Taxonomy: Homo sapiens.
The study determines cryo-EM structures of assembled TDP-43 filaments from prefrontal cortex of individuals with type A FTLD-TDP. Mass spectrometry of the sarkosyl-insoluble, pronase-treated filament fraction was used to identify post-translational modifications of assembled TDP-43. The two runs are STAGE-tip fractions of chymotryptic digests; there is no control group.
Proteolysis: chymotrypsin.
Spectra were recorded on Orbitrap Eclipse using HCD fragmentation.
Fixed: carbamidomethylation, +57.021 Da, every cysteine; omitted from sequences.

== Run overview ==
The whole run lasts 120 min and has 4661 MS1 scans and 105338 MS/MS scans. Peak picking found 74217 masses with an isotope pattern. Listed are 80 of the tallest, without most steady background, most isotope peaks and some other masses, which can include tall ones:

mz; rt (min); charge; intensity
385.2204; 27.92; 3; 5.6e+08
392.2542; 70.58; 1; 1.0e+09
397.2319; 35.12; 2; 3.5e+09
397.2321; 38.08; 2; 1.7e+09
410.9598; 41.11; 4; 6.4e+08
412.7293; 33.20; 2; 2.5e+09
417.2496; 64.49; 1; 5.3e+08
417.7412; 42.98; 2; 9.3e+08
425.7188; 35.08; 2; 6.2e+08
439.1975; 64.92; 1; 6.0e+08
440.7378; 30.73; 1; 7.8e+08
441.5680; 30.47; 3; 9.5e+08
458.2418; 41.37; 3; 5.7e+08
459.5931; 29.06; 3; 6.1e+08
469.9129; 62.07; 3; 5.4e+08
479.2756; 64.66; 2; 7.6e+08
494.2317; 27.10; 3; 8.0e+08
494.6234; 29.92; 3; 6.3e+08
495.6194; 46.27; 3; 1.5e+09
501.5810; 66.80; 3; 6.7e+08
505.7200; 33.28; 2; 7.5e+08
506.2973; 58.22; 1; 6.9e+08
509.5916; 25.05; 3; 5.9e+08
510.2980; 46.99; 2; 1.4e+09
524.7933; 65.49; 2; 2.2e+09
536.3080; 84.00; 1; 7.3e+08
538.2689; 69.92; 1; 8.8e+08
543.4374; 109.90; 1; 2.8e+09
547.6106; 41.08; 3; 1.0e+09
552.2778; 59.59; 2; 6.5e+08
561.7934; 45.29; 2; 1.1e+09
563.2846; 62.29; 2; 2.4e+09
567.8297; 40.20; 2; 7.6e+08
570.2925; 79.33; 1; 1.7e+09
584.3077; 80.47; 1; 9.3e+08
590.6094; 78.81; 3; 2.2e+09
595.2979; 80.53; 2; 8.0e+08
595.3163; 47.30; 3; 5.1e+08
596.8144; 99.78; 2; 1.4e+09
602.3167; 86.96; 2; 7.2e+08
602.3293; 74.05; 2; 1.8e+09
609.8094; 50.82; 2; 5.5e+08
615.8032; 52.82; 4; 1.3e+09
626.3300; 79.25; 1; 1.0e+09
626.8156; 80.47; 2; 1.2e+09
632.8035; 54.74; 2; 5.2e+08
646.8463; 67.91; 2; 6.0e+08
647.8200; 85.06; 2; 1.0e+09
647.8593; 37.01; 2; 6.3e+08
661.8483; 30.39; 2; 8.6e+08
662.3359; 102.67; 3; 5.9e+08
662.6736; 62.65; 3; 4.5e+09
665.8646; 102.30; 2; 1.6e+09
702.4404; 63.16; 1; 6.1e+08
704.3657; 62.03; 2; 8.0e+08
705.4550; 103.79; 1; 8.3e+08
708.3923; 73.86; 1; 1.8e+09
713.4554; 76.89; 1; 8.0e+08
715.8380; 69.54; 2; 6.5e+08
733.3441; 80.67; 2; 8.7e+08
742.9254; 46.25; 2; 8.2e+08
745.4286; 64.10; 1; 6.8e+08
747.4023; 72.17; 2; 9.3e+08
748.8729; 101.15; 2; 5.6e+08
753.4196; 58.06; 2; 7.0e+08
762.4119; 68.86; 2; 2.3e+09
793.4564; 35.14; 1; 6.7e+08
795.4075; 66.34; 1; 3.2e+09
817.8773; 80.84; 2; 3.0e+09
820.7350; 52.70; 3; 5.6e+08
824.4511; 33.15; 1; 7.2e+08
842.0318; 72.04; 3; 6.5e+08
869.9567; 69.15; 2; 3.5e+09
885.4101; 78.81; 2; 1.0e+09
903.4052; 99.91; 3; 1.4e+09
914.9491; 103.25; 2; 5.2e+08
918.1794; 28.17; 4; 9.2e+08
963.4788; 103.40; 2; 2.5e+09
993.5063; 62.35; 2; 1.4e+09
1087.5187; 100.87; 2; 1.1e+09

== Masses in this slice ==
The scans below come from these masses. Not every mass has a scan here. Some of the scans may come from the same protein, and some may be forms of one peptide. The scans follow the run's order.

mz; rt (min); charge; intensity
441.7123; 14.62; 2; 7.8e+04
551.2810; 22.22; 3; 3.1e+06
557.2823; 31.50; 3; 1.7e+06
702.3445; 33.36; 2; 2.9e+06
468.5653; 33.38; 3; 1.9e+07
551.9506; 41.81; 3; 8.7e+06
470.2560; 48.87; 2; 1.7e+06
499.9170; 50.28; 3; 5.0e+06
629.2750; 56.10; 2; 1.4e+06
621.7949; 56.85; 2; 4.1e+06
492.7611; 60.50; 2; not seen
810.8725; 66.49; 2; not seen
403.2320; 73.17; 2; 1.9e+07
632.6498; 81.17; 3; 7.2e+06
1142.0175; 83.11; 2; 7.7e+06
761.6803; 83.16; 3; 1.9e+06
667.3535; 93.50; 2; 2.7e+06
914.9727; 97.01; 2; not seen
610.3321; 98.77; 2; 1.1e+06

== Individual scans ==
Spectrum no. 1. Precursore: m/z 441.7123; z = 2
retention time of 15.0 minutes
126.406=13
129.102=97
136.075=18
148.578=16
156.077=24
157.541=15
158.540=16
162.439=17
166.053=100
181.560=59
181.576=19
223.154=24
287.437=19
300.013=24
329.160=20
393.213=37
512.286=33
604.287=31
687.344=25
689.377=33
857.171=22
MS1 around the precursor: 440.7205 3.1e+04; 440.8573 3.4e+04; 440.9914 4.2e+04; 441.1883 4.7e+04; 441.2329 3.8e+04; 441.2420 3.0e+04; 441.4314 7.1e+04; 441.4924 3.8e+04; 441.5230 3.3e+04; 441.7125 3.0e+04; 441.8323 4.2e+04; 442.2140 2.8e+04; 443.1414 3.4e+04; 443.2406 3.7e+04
Fragment annotation: none
Best hit: not identified

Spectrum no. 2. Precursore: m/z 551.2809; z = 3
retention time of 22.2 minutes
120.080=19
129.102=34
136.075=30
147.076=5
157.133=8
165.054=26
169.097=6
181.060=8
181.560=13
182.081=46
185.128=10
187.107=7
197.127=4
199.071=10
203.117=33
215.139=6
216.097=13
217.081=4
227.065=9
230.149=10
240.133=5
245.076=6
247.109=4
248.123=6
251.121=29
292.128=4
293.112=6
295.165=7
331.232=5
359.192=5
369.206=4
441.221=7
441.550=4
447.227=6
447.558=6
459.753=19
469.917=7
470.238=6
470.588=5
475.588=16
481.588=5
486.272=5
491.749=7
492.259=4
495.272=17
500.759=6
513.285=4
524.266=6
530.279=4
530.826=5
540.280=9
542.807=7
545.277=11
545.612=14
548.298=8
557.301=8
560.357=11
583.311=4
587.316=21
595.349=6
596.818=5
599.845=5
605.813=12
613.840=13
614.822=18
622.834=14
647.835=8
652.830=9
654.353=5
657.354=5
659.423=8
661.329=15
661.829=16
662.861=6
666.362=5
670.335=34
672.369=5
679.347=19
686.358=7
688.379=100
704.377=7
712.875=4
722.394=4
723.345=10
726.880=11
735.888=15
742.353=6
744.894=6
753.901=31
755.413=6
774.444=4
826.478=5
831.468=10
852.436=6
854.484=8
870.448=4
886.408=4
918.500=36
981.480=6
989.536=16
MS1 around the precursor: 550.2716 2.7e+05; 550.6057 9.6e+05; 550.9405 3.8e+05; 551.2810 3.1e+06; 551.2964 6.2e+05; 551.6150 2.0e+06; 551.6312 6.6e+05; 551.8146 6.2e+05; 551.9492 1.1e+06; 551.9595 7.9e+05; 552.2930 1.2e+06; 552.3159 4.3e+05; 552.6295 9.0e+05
Fragment annotation:
* 182.081 = y1
* 295.165 = y2
* 647.835 = y10^2
* 704.377 = y11^2
* 245.076 = b2
* 742.353 = b6
* 870.448 = b7
* 614.822 = b10^2
* 679.347 = b11^2
* 735.888 = b12^2
* 447.227 = y7-NH3^2
* 227.065 = b2-H2O
* 852.436 = b7-H2O
* 981.480 = b8-H2O
* 605.813 = b10-H2O^2
* 670.335 = b11-H2O^2
* 726.880 = b12-H2O^2
* 217.081 = a2
* 545.277 = parent-H2O^3
* 545.612 = parent-NH3^3
* 359.192 = KET internal
* 136.075 = imm Y
Best hit: EDLNRNKETKEIY
ID confidence: almost certain, 99%
Protein: Guanine nucleotide-binding protein G(z) subunit alpha (GNAZ, P19086)

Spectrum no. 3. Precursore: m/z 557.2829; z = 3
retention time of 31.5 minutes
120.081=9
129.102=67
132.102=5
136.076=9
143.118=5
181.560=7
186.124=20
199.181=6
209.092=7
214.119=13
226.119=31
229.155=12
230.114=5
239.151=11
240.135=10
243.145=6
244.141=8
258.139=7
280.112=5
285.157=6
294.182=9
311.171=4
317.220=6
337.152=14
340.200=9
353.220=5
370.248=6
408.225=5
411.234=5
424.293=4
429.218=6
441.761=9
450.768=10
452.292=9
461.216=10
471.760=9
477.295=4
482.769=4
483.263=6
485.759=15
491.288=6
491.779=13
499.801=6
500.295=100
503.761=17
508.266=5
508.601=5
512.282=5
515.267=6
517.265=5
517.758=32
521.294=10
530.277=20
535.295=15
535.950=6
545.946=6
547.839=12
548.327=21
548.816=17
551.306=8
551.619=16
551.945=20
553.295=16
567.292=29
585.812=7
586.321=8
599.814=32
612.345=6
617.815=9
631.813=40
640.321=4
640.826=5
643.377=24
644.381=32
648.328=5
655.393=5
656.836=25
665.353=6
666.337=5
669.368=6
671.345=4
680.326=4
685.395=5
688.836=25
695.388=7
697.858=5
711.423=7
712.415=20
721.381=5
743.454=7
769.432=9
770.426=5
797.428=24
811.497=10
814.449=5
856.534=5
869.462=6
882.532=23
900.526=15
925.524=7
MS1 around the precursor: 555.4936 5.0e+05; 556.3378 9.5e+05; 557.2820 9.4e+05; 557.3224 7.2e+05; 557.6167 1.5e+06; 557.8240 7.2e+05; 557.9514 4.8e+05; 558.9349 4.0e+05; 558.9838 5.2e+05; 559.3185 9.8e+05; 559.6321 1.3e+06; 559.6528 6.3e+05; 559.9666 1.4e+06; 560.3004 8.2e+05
Fragment annotation:
* 294.182 = y2
* 408.225 = y3
* 244.141 = b2
* 515.267 = b4
* 258.139 = b4^2
* 461.216 = b8^2
* 517.758 = b9^2
* 567.292 = b10^2
* 631.813 = b11^2
* 688.836 = b12^2
* 680.326 = b12-NH3^2
* 535.950 = parent-CH4SO^3
* 120.081 = imm F
Best hit: RSRDM(+15.99)TTGIVENKF
ID confidence: almost certain, 99%
Protein: Guanine nucleotide-binding protein G(z) subunit alpha (GNAZ, P19086)

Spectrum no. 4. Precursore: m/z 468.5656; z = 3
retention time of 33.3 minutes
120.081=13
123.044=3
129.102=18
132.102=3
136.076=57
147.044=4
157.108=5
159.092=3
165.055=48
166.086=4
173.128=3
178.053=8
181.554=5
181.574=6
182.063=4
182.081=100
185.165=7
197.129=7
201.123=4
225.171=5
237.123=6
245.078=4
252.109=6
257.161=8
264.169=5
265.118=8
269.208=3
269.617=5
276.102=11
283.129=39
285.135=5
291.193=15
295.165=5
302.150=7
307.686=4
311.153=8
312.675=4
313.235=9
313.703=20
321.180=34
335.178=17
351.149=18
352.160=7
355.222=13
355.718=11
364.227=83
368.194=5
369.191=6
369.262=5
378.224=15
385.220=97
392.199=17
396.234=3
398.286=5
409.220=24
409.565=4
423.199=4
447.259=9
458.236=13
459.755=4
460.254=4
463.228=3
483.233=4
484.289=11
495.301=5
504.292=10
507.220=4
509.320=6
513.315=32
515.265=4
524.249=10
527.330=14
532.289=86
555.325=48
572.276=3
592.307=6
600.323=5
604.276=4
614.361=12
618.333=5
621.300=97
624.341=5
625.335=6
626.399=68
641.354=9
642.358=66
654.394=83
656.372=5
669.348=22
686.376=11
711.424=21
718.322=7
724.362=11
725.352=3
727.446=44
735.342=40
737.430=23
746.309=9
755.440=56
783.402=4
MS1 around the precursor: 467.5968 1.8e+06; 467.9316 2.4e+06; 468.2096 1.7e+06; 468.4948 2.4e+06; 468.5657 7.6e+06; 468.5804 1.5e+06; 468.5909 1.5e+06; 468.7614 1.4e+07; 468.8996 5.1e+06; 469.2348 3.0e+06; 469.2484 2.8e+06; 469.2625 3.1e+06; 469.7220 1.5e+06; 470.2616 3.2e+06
Fragment annotation:
* 182.081 = y1
* 409.220 = y3
* 524.249 = y4
* 621.300 = y5
* 311.153 = y5^2
* 735.342 = y6
* 385.220 = b3
* 532.289 = b4
* 669.348 = b5
* 335.178 = b5^2
* 392.199 = b6^2
* 507.220 = y4-NH3
* 604.276 = y5-NH3
* 302.150 = y5-H2O^2
* 718.322 = y6-NH3
* 368.194 = b3-NH3
* 515.265 = b4-NH3
* 504.292 = a4
* 641.354 = a5
* 369.191 = PDR internal
* 483.233 = NPDR internal
* 120.081 = imm F
* 136.076 = imm Y
Best hit: RIDFHNPDRAY
ID confidence: almost certain, 99%
Protein: Guanine nucleotide-binding protein G(z) subunit alpha (GNAZ, P19086)

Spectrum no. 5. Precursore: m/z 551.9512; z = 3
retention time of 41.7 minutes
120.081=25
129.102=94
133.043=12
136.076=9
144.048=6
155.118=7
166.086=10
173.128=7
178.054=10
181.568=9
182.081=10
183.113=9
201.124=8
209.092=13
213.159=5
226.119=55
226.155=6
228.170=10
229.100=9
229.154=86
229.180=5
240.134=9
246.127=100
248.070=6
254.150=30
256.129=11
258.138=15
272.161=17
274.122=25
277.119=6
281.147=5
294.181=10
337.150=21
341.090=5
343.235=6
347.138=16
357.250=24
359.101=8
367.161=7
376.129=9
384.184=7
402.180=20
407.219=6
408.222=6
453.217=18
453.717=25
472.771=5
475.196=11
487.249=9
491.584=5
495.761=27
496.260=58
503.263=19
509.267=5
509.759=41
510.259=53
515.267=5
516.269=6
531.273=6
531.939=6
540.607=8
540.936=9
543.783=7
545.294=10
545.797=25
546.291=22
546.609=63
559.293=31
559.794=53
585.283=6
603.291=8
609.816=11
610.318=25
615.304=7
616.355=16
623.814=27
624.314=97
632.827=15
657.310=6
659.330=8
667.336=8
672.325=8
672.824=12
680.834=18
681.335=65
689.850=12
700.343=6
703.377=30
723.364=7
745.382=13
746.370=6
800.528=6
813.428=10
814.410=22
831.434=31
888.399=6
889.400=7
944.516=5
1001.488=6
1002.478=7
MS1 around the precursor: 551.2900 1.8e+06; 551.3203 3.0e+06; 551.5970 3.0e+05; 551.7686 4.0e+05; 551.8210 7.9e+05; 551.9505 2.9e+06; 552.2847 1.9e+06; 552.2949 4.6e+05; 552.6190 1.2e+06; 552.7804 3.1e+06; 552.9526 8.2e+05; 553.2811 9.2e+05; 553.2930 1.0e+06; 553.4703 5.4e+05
Compared with scan 3, the neutral mass is about 16.00 Da lighter. The peaks in common include scan 3's b4, b4^2, y2 and y3. Moved by the same mass, divided by the ion's charge: scan 3's b8^2 to 453.217, b9^2 to 509.759, b10^2 to 559.293, b11^2 to 623.814, b12^2 to 680.834.
Fragment annotation:
* 166.086 = y1
* 294.181 = y2
* 408.222 = y3
* 515.267 = b4
* 258.138 = b4^2
* 453.217 = b8^2
* 509.759 = b9^2
* 559.293 = b10^2
* 623.814 = b11^2
* 680.834 = b12^2
* 495.761 = y9-H2O^2
* 496.260 = y9-NH3^2
* 888.399 = b8-NH3
* 1001.488 = b9-NH3
* 615.304 = b11-NH3^2
* 672.325 = b12-NH3^2
* 120.081 = imm F
* 672.824 = b12-NH3^2+i
Best hit: RSRDMTTGIVENKF
ID confidence: almost certain, 99%
Protein: Guanine nucleotide-binding protein G(z) subunit alpha (GNAZ, P19086)
Further peaks fit a co-eluting peptide: CLQSCVKPL, 2+, precursor 552.78. Ions: y2 229.154, b2 274.122, y3 357.250, b3 402.180, y6 703.377, y7 831.434

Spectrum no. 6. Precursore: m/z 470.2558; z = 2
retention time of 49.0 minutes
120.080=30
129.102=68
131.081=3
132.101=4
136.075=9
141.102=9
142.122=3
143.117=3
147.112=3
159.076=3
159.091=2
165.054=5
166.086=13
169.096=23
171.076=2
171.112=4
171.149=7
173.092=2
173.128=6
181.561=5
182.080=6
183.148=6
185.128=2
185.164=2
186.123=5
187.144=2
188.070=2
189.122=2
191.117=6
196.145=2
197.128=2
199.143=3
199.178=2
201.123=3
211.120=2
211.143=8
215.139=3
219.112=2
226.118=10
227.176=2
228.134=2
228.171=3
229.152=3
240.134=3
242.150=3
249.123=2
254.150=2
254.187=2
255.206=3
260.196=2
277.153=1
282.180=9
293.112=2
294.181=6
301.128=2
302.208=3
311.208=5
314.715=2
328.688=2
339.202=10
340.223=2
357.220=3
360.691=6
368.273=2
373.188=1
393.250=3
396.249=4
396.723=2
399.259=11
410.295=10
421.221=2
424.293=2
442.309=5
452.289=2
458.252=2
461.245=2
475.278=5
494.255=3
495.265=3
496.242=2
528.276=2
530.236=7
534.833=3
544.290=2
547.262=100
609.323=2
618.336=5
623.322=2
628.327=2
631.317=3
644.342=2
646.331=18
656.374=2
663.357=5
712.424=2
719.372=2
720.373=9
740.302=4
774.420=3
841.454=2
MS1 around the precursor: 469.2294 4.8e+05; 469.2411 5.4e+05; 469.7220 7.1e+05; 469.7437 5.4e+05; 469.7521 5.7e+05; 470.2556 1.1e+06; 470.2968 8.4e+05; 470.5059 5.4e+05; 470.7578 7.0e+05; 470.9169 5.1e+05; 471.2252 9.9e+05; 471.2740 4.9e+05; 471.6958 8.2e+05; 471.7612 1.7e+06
Fragment annotation:
* 166.086 = y1
* 294.181 = y2
* 393.250 = y3
* 547.262 = b5
* 646.331 = b6
* 774.420 = b7
* 277.153 = y2-NH3
* 211.120 = b2-NH3
* 530.236 = b5-NH3
* 618.336 = a6
* 461.245 = parent-H2O^2
* 120.080 = imm F
Best hit: RAFGDVKF
ID confidence: more likely than not, 80%
Alternative assignments: something unlisted, less likely, 20%
Protein: [Pyruvate dehydrogenase [acetyl-transferring]]-phosphatase 1, mitochondrial (PDP1, Q9P0J1), if the peptide is right

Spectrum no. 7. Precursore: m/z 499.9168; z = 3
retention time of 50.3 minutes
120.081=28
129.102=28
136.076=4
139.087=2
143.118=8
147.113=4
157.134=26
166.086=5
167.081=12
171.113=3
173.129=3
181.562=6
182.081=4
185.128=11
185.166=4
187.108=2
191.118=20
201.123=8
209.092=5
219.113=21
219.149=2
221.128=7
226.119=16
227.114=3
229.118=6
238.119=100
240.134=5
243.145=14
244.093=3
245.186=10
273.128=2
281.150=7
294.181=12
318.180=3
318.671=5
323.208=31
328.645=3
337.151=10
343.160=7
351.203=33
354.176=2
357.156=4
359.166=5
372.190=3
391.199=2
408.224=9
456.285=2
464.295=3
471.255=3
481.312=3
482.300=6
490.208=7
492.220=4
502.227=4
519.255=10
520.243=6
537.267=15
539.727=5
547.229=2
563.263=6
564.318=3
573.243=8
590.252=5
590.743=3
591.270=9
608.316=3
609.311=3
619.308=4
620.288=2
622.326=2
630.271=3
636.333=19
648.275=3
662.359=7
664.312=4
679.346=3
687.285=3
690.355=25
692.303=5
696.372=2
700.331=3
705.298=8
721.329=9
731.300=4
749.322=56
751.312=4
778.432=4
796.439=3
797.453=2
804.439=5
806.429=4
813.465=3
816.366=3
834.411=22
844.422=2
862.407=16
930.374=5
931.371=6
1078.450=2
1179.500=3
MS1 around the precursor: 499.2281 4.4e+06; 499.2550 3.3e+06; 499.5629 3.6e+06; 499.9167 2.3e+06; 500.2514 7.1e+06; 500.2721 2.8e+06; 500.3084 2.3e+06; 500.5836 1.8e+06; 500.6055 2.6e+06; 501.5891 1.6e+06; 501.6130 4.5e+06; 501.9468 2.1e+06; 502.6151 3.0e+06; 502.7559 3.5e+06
Against scan 5, the neutral mass is about 156.10 Da lighter. The peaks in common include scan 5's y1, y2 and y3. Moved by the same mass: that scan's b4 to 359.166 (b3 here).
Fragment annotation:
* 166.086 = y1
* 294.181 = y2
* 408.224 = y3
* 537.267 = y4
* 636.333 = y5
* 318.671 = y5^2
* 359.166 = b3
* 490.208 = b4
* 692.303 = b6
* 749.322 = b7
* 862.407 = b8
* 391.199 = y3-NH3
* 519.255 = y4-H2O
* 520.243 = y4-NH3
* 619.308 = y5-NH3
* 227.114 = b2-NH3
* 573.243 = b5-H2O
* 664.312 = a6
* 721.329 = a7
* 834.411 = a8
* 343.160 = VEN internal
* 354.176 = ENK-H2O internal
* 372.190 = ENK internal
* 471.255 = VENK internal
* 120.081 = imm F
Best hit: SRDMTTGIVENKF
ID confidence: almost certain, 99%
Protein: Guanine nucleotide-binding protein G(z) subunit alpha (GNAZ, P19086)

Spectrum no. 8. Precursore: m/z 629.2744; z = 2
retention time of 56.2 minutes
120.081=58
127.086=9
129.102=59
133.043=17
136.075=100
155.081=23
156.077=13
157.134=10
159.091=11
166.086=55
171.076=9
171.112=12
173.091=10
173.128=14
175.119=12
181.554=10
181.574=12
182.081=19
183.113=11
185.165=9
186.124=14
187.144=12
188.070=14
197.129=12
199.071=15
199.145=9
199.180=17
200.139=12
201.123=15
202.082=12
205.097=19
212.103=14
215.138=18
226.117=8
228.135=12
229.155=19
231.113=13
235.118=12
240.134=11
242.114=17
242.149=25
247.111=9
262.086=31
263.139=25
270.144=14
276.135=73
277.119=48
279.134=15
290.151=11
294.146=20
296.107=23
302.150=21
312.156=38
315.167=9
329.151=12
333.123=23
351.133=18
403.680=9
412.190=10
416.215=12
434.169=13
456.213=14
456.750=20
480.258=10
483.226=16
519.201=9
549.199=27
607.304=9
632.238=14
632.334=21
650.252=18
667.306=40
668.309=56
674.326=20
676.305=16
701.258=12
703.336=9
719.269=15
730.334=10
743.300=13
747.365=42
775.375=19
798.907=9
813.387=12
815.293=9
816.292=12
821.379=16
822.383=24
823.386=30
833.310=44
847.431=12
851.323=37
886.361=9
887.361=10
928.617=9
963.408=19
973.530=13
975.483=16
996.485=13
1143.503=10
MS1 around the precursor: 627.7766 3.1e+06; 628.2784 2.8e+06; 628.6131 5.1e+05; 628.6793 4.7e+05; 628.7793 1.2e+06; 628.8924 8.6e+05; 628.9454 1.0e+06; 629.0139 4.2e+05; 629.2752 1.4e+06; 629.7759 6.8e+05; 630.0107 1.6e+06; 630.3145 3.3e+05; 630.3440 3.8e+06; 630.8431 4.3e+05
Fragment annotation:
* 166.086 = y1
* 294.146 = y2
* 262.086 = b2
* 333.123 = b3
* 434.169 = b4
* 549.199 = b5
* 650.252 = b6
* 851.323 = b8
* 276.135 = y2-H2O
* 277.119 = y2-NH3
* 632.238 = b6-H2O
* 719.269 = b7-H2O
* 833.310 = b8-H2O
* 315.167 = SNI internal
* 416.215 = TSNI internal
* 120.081 = imm F
* 133.043 = imm C(cam)
Best hit: TCATDTSNIQF
ID confidence: almost certain, 99%
Protein: Guanine nucleotide-binding protein G(z) subunit alpha (GNAZ, P19086)

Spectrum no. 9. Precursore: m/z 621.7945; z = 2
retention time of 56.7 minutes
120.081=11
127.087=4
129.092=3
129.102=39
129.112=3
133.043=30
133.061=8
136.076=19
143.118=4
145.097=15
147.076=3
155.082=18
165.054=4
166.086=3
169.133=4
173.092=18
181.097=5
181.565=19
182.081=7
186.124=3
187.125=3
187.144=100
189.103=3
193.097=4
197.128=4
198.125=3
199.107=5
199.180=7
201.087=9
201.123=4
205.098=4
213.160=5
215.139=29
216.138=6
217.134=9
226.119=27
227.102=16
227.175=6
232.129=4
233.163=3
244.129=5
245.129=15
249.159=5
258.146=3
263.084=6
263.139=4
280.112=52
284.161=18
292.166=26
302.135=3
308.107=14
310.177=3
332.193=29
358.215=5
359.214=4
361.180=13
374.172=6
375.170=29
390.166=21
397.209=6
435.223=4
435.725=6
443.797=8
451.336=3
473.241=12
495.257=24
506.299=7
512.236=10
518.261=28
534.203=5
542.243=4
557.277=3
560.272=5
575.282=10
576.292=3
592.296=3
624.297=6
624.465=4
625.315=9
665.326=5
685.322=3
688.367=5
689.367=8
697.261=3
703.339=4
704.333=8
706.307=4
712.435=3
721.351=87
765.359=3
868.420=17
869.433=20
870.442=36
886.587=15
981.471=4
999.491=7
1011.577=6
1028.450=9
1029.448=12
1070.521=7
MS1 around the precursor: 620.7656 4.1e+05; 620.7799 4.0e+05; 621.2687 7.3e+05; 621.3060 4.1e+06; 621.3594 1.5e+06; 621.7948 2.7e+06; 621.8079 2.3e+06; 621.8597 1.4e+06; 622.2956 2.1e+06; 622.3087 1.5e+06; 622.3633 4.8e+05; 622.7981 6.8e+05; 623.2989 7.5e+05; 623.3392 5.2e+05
Fragment annotation:
* 147.076 = y1
* 332.193 = y3
* 495.257 = y4
* 624.297 = y5
* 721.351 = y6
* 361.180 = y6^2
* 868.420 = y7
* 1028.450 = y8
* 215.139 = b2
* 375.170 = b3
* 703.339 = y6-H2O
* 197.128 = b2-H2O
* 187.144 = a2
* 374.172 = FPE internal
* 390.166 = PEY internal
* 518.261 = PEYK internal
* 534.203 = CFPE internal
* 575.282 = PEYKG internal
* 120.081 = imm F
* 133.043 = imm C(cam)
* 136.076 = imm Y
Best hit: TICFPEYKGQ
ID confidence: almost certain, 99%
Protein: Guanine nucleotide-binding protein G(z) subunit alpha (GNAZ, P19086)

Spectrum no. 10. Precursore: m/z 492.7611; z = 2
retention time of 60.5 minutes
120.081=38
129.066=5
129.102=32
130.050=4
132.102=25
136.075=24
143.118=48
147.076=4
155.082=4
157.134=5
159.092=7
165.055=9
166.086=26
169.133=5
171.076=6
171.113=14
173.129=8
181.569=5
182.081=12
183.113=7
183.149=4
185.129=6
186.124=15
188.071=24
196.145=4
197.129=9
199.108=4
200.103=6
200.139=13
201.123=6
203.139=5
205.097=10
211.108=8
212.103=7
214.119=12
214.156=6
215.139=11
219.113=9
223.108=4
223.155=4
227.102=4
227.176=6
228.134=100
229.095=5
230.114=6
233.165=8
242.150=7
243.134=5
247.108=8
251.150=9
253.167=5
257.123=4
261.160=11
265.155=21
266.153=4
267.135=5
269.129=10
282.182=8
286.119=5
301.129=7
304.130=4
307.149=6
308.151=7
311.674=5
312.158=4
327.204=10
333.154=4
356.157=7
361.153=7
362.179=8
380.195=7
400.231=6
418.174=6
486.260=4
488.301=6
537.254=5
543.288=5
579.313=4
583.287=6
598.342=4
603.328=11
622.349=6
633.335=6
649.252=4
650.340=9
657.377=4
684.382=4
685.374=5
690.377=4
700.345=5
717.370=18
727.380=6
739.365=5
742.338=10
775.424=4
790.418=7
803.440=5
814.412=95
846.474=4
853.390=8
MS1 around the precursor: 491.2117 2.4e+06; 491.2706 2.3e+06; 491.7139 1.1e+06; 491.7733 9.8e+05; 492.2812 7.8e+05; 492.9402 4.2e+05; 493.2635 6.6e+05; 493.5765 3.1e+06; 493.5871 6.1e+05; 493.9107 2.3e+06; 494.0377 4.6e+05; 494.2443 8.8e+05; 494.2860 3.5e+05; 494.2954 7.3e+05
Fragment annotation:
* 182.081 = y1
* 727.380 = y5
* 814.412 = y6
* 171.113 = b2
* 543.288 = b5
* 803.440 = b7
* 143.118 = a2
* 120.081 = imm F
* 136.075 = imm Y
Best hit: AVSERLFY
ID confidence: almost certain, 99%
Protein: [Pyruvate dehydrogenase [acetyl-transferring]]-phosphatase 1, mitochondrial (PDP1, Q9P0J1) (or a close relative)

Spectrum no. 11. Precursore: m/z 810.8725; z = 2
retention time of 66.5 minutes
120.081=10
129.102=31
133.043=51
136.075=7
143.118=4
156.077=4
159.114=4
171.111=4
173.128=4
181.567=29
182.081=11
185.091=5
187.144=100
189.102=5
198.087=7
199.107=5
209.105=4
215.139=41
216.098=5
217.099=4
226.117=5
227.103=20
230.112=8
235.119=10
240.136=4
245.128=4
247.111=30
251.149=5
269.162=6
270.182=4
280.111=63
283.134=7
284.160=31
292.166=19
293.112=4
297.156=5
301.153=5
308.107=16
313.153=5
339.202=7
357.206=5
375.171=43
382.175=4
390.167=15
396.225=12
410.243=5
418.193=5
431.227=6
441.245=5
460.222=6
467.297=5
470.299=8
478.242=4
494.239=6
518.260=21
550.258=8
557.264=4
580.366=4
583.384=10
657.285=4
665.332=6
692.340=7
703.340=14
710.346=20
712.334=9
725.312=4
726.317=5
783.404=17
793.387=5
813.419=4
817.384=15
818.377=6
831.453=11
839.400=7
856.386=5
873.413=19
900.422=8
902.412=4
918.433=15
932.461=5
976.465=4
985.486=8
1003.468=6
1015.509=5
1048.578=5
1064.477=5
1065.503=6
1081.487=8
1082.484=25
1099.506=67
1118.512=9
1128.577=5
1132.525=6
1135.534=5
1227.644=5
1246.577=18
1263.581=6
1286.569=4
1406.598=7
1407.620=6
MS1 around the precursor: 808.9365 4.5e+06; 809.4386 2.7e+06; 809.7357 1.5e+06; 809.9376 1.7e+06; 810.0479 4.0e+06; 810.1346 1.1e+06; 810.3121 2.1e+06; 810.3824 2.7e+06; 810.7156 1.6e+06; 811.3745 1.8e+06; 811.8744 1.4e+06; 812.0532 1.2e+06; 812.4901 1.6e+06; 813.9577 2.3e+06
Relative to scan 9, the neutral mass is about 378.16 Da heavier. Recurring here: that scan's b2 and b3. Moved by the same mass, divided by the ion's charge: that scan's y3 to 710.346 (y6 here), y4 to 873.413 (y7 here), y6 to 1099.506 (y9 here), y6^2 to 550.258 (y9^2 here), y7 to 1246.577 (y10 here).
Fragment annotation:
* 182.081 = y1
* 283.134 = y2
* 710.346 = y6
* 873.413 = y7
* 1099.506 = y9
* 550.258 = y9^2
* 1246.577 = y10
* 1406.598 = y11
* 215.139 = b2
* 375.171 = b3
* 692.340 = y6-H2O
* 856.386 = y7-NH3
* 1081.487 = y9-H2O
* 1082.484 = y9-NH3
* 187.144 = a2
* 390.167 = PEY internal
* 518.260 = PEYK internal
* 703.340 = PEYKGQ internal
* 120.081 = imm F
* 133.043 = imm C(cam)
* 136.075 = imm Y
Best hit: TICFPEYKGQNTY
ID confidence: almost certain, 99%
Protein: Guanine nucleotide-binding protein G(z) subunit alpha (GNAZ, P19086)

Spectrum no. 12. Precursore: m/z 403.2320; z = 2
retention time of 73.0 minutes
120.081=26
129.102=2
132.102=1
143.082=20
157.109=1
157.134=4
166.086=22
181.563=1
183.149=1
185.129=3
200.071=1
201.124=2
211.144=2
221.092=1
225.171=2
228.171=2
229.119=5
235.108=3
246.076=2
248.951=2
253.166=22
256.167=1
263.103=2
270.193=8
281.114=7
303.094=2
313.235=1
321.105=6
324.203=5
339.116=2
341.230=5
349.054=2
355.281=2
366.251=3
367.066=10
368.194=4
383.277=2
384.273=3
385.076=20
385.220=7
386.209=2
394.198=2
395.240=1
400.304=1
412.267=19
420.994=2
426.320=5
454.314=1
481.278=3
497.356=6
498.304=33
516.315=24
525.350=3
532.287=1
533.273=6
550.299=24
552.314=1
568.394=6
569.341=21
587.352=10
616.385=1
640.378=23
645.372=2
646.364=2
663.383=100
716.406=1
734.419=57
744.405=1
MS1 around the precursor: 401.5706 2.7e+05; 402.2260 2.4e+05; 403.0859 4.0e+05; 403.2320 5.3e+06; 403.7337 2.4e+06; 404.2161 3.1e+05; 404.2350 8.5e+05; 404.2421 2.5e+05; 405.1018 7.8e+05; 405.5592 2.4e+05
Fragment annotation:
* 166.086 = y1
* 281.114 = y2
* 394.198 = y3
* 550.299 = y4
* 663.383 = y5
* 734.419 = y6
* 143.082 = b2
* 256.167 = b3
* 412.267 = b4
* 525.350 = b5
* 640.378 = b6
* 263.103 = y2-H2O
* 532.287 = y4-H2O
* 533.273 = y4-NH3
* 645.372 = y5-H2O
* 716.406 = y6-H2O
* 395.240 = b4-NH3
* 228.171 = a3
* 384.273 = a4
* 497.356 = a5
* 157.134 = AL-CO internal
* 185.129 = AL internal
* 201.124 = ID-CO internal
* 229.119 = ID internal
* 270.193 = LR internal
* 341.230 = ALR internal
* 383.277 = LRI internal
* 385.220 = RID internal
* 454.314 = ALRI internal
* 498.304 = LRID internal
* 120.081 = imm F
Best hit: AALRIDF
ID confidence: almost certain, 99%
Protein: Guanine nucleotide-binding protein G(z) subunit alpha (GNAZ, P19086)

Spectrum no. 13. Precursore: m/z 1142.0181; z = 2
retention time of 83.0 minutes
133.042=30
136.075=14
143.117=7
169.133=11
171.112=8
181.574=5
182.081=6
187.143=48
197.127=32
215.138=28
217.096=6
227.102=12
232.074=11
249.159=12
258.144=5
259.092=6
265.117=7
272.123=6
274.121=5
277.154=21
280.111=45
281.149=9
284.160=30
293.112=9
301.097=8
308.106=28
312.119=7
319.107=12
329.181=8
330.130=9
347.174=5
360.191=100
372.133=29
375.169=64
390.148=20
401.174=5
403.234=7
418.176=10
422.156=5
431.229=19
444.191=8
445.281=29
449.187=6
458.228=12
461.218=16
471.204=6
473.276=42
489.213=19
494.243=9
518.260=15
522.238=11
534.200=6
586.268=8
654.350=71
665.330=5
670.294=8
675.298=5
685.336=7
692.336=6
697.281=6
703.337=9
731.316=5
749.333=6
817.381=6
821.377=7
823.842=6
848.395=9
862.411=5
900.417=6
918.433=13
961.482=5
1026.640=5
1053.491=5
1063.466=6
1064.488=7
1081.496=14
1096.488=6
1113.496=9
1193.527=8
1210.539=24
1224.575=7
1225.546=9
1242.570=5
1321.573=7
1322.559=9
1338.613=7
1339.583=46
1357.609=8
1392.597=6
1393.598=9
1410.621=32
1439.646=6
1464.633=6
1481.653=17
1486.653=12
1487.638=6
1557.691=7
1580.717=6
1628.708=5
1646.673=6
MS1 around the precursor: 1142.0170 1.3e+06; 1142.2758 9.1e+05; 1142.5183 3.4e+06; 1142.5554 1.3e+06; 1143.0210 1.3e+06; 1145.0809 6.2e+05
Relative to scan 11, the neutral mass is about 662.29 Da heavier. Shared peaks include scan 11's b2, b3 and y1.
Fragment annotation:
* 182.081 = y1
* 281.149 = y2
* 215.138 = b2
* 375.169 = b3
* 522.238 = b4
* 1224.575 = b10
* 1338.613 = b11
* 1439.646 = b12
* 197.127 = b2-H2O
* 1321.573 = b11-NH3
* 187.143 = a2
* 347.174 = a3
* 494.243 = a4
* 133.042 = imm C(cam)
* 136.075 = imm Y
Best hit: TICFPEYKGQNTYEEAAVY
ID confidence: highly likely, 90%
Protein: Guanine nucleotide-binding protein G(z) subunit alpha (GNAZ, P19086)

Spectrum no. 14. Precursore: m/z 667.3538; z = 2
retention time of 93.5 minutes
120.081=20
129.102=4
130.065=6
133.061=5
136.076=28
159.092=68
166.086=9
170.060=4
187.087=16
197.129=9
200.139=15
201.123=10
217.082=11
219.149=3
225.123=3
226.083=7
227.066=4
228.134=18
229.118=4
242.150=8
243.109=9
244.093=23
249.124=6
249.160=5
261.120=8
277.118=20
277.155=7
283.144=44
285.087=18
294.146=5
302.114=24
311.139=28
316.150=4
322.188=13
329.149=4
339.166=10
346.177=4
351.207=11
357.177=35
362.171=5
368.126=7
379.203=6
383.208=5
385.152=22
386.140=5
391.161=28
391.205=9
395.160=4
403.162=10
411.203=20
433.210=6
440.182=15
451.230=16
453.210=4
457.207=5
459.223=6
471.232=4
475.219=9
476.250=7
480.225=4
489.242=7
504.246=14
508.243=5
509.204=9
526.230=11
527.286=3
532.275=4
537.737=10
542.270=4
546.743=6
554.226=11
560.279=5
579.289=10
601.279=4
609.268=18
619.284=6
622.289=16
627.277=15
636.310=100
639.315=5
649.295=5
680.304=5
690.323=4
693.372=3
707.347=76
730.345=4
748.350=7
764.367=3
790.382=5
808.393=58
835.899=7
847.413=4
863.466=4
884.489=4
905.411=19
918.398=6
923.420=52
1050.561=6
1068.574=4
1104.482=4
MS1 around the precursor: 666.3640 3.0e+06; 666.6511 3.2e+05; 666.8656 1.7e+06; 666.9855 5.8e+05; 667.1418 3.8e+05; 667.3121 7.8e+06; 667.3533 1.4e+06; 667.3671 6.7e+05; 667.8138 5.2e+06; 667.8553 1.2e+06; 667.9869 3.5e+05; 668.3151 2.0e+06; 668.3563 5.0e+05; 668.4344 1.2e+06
Fragment annotation:
* 133.061 = y1
* 261.120 = y2
* 362.171 = b3
* 433.210 = b4
* 532.275 = b5
* 748.350 = b7
* 847.413 = b8
* 243.109 = y2-H2O
* 244.093 = y2-NH3
* 357.177 = y3-NH3
* 730.345 = b7-H2O
* 219.149 = a2
* 120.081 = imm F
Best hit: VFDAVTDVIIQN
ID confidence: highly likely, 90%
Protein: Guanine nucleotide-binding protein G(z) subunit alpha (GNAZ, P19086)

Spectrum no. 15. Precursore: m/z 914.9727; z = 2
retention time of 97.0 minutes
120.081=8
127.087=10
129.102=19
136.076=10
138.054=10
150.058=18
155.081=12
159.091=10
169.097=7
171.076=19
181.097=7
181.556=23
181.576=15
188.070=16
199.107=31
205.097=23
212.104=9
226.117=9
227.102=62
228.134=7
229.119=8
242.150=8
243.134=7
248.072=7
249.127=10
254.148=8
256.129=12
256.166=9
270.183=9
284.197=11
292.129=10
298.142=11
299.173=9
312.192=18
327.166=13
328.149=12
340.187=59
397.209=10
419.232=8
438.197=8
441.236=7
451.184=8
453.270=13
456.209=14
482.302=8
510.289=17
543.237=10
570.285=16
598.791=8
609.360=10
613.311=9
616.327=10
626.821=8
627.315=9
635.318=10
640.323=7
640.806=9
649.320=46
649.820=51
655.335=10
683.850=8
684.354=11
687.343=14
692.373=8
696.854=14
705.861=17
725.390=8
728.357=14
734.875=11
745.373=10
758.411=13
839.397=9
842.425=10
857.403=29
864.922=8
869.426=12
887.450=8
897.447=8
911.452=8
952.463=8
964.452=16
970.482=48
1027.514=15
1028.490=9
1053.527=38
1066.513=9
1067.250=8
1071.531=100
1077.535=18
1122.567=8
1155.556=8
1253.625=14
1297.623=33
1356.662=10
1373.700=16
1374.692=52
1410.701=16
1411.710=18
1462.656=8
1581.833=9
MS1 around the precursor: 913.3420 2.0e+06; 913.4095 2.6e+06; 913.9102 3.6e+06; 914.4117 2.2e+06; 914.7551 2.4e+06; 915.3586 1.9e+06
Fragment annotation:
* 150.058 = y1
* 249.127 = y2
* 419.232 = y4
* 758.411 = y7
* 256.129 = b3
* 327.166 = b4
* 456.209 = b5
* 543.237 = b6
* 728.357 = b8
* 857.403 = b9
* 970.482 = b10
* 1071.531 = b11
* 1297.623 = b13
* 649.320 = b13^2
* 1410.701 = b14
* 705.861 = b14^2
* 438.197 = b5-H2O
* 839.397 = b9-H2O
* 1053.527 = b11-H2O
* 640.806 = b13-NH3^2
* 696.854 = b14-H2O^2
* 228.134 = a3
* 299.173 = a4
* 226.117 = GPA internal
* 270.183 = LGV internal
* 284.197 = LLG internal
* 298.142 = PAE internal
* 312.192 = ITP internal
* 328.149 = TPE internal
* 340.187 = PEL internal
* 441.236 = EITP internal
* 453.270 = PELL internal
* 510.289 = PELLG internal
* 570.285 = PAESKG internal
* 609.360 = PELLGV internal
* 649.820 = b13^2+i
* 1411.710 = b14+i
Best hit: TGPAESKGEITPELLGVM
ID confidence: almost certain, 98%
Protein: Guanine nucleotide-binding protein G(z) subunit alpha (GNAZ, P19086)

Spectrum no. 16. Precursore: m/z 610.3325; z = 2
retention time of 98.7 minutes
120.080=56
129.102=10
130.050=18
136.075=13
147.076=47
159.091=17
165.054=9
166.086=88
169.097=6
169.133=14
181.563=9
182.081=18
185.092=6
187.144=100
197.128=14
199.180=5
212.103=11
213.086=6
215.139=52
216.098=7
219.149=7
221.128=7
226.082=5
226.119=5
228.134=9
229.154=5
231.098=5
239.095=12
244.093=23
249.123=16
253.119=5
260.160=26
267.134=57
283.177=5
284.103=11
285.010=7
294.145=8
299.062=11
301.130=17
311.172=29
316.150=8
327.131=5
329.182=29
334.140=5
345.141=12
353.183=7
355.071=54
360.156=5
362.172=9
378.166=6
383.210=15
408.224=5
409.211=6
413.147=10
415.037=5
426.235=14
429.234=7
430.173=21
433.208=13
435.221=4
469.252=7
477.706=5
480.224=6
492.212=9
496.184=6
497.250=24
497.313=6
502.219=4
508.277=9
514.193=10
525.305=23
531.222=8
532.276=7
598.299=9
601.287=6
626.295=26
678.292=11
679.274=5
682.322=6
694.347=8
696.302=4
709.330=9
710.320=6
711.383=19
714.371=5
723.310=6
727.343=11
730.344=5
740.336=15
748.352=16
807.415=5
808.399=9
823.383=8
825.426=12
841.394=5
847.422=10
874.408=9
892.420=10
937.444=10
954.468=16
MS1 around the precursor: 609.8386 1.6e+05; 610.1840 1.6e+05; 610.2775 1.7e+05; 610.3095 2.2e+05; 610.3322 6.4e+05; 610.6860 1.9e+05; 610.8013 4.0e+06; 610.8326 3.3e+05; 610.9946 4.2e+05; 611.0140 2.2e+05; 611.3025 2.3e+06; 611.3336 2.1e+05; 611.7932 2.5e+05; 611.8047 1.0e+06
Compared with scan 14, this peptide measures about 114.04 Da lighter. Recurring here: scan 14's b3, b4, b5, b7 and b8. Shifted by that mass: scan 14's y2 to 147.076 (y1 here).
Fragment annotation:
* 147.076 = y1
* 260.160 = y2
* 362.172 = b3
* 433.208 = b4
* 532.276 = b5
* 748.352 = b7
* 847.422 = b8
* 130.050 = y1-NH3
* 730.344 = b7-H2O
* 219.149 = a2
* 120.080 = imm F
Best hit: VFDAVTDVIIQ
ID confidence: almost certain, 98%
Protein: Guanine nucleotide-binding protein G(z) subunit alpha (GNAZ, P19086)

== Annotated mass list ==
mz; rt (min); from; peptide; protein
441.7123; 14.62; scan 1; unassigned; -
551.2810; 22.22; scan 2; EDLNRNKETKEIY; GNAZ
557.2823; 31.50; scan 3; RSRDM(+15.99)TTGIVENKF; GNAZ
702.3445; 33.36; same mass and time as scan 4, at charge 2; RIDFHNPDRAY; GNAZ
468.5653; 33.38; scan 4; RIDFHNPDRAY; GNAZ
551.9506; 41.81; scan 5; RSRDMTTGIVENKF; GNAZ
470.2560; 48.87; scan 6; RAFGDVKF (uncertain); PDP1, if the peptide is right
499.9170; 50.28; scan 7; SRDMTTGIVENKF; GNAZ
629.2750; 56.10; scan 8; TCATDTSNIQF; GNAZ
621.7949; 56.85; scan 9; TICFPEYKGQ; GNAZ
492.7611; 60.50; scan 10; AVSERLFY; PDP1 (or a close relative)
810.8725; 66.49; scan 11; TICFPEYKGQNTY; GNAZ
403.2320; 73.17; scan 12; AALRIDF; GNAZ
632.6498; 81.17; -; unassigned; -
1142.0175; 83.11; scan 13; TICFPEYKGQNTYEEAAVY; GNAZ
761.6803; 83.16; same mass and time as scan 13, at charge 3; TICFPEYKGQNTYEEAAVY; GNAZ
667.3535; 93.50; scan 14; VFDAVTDVIIQN; GNAZ
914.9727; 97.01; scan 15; TGPAESKGEITPELLGVM; GNAZ
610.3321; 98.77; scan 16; VFDAVTDVIIQ; GNAZ

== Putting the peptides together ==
- Scans 2, 3, 4, 5, 7, 8, 9, 11, 12, 13, 14, 15 and 16: 12 peptides of Guanine nucleotide-binding protein G(z) subunit alpha (GNAZ, P19086). These scans cover residues 89-102, 111-128, 177-190, 285-303, 309-321 and 325-347 of its 355 residues.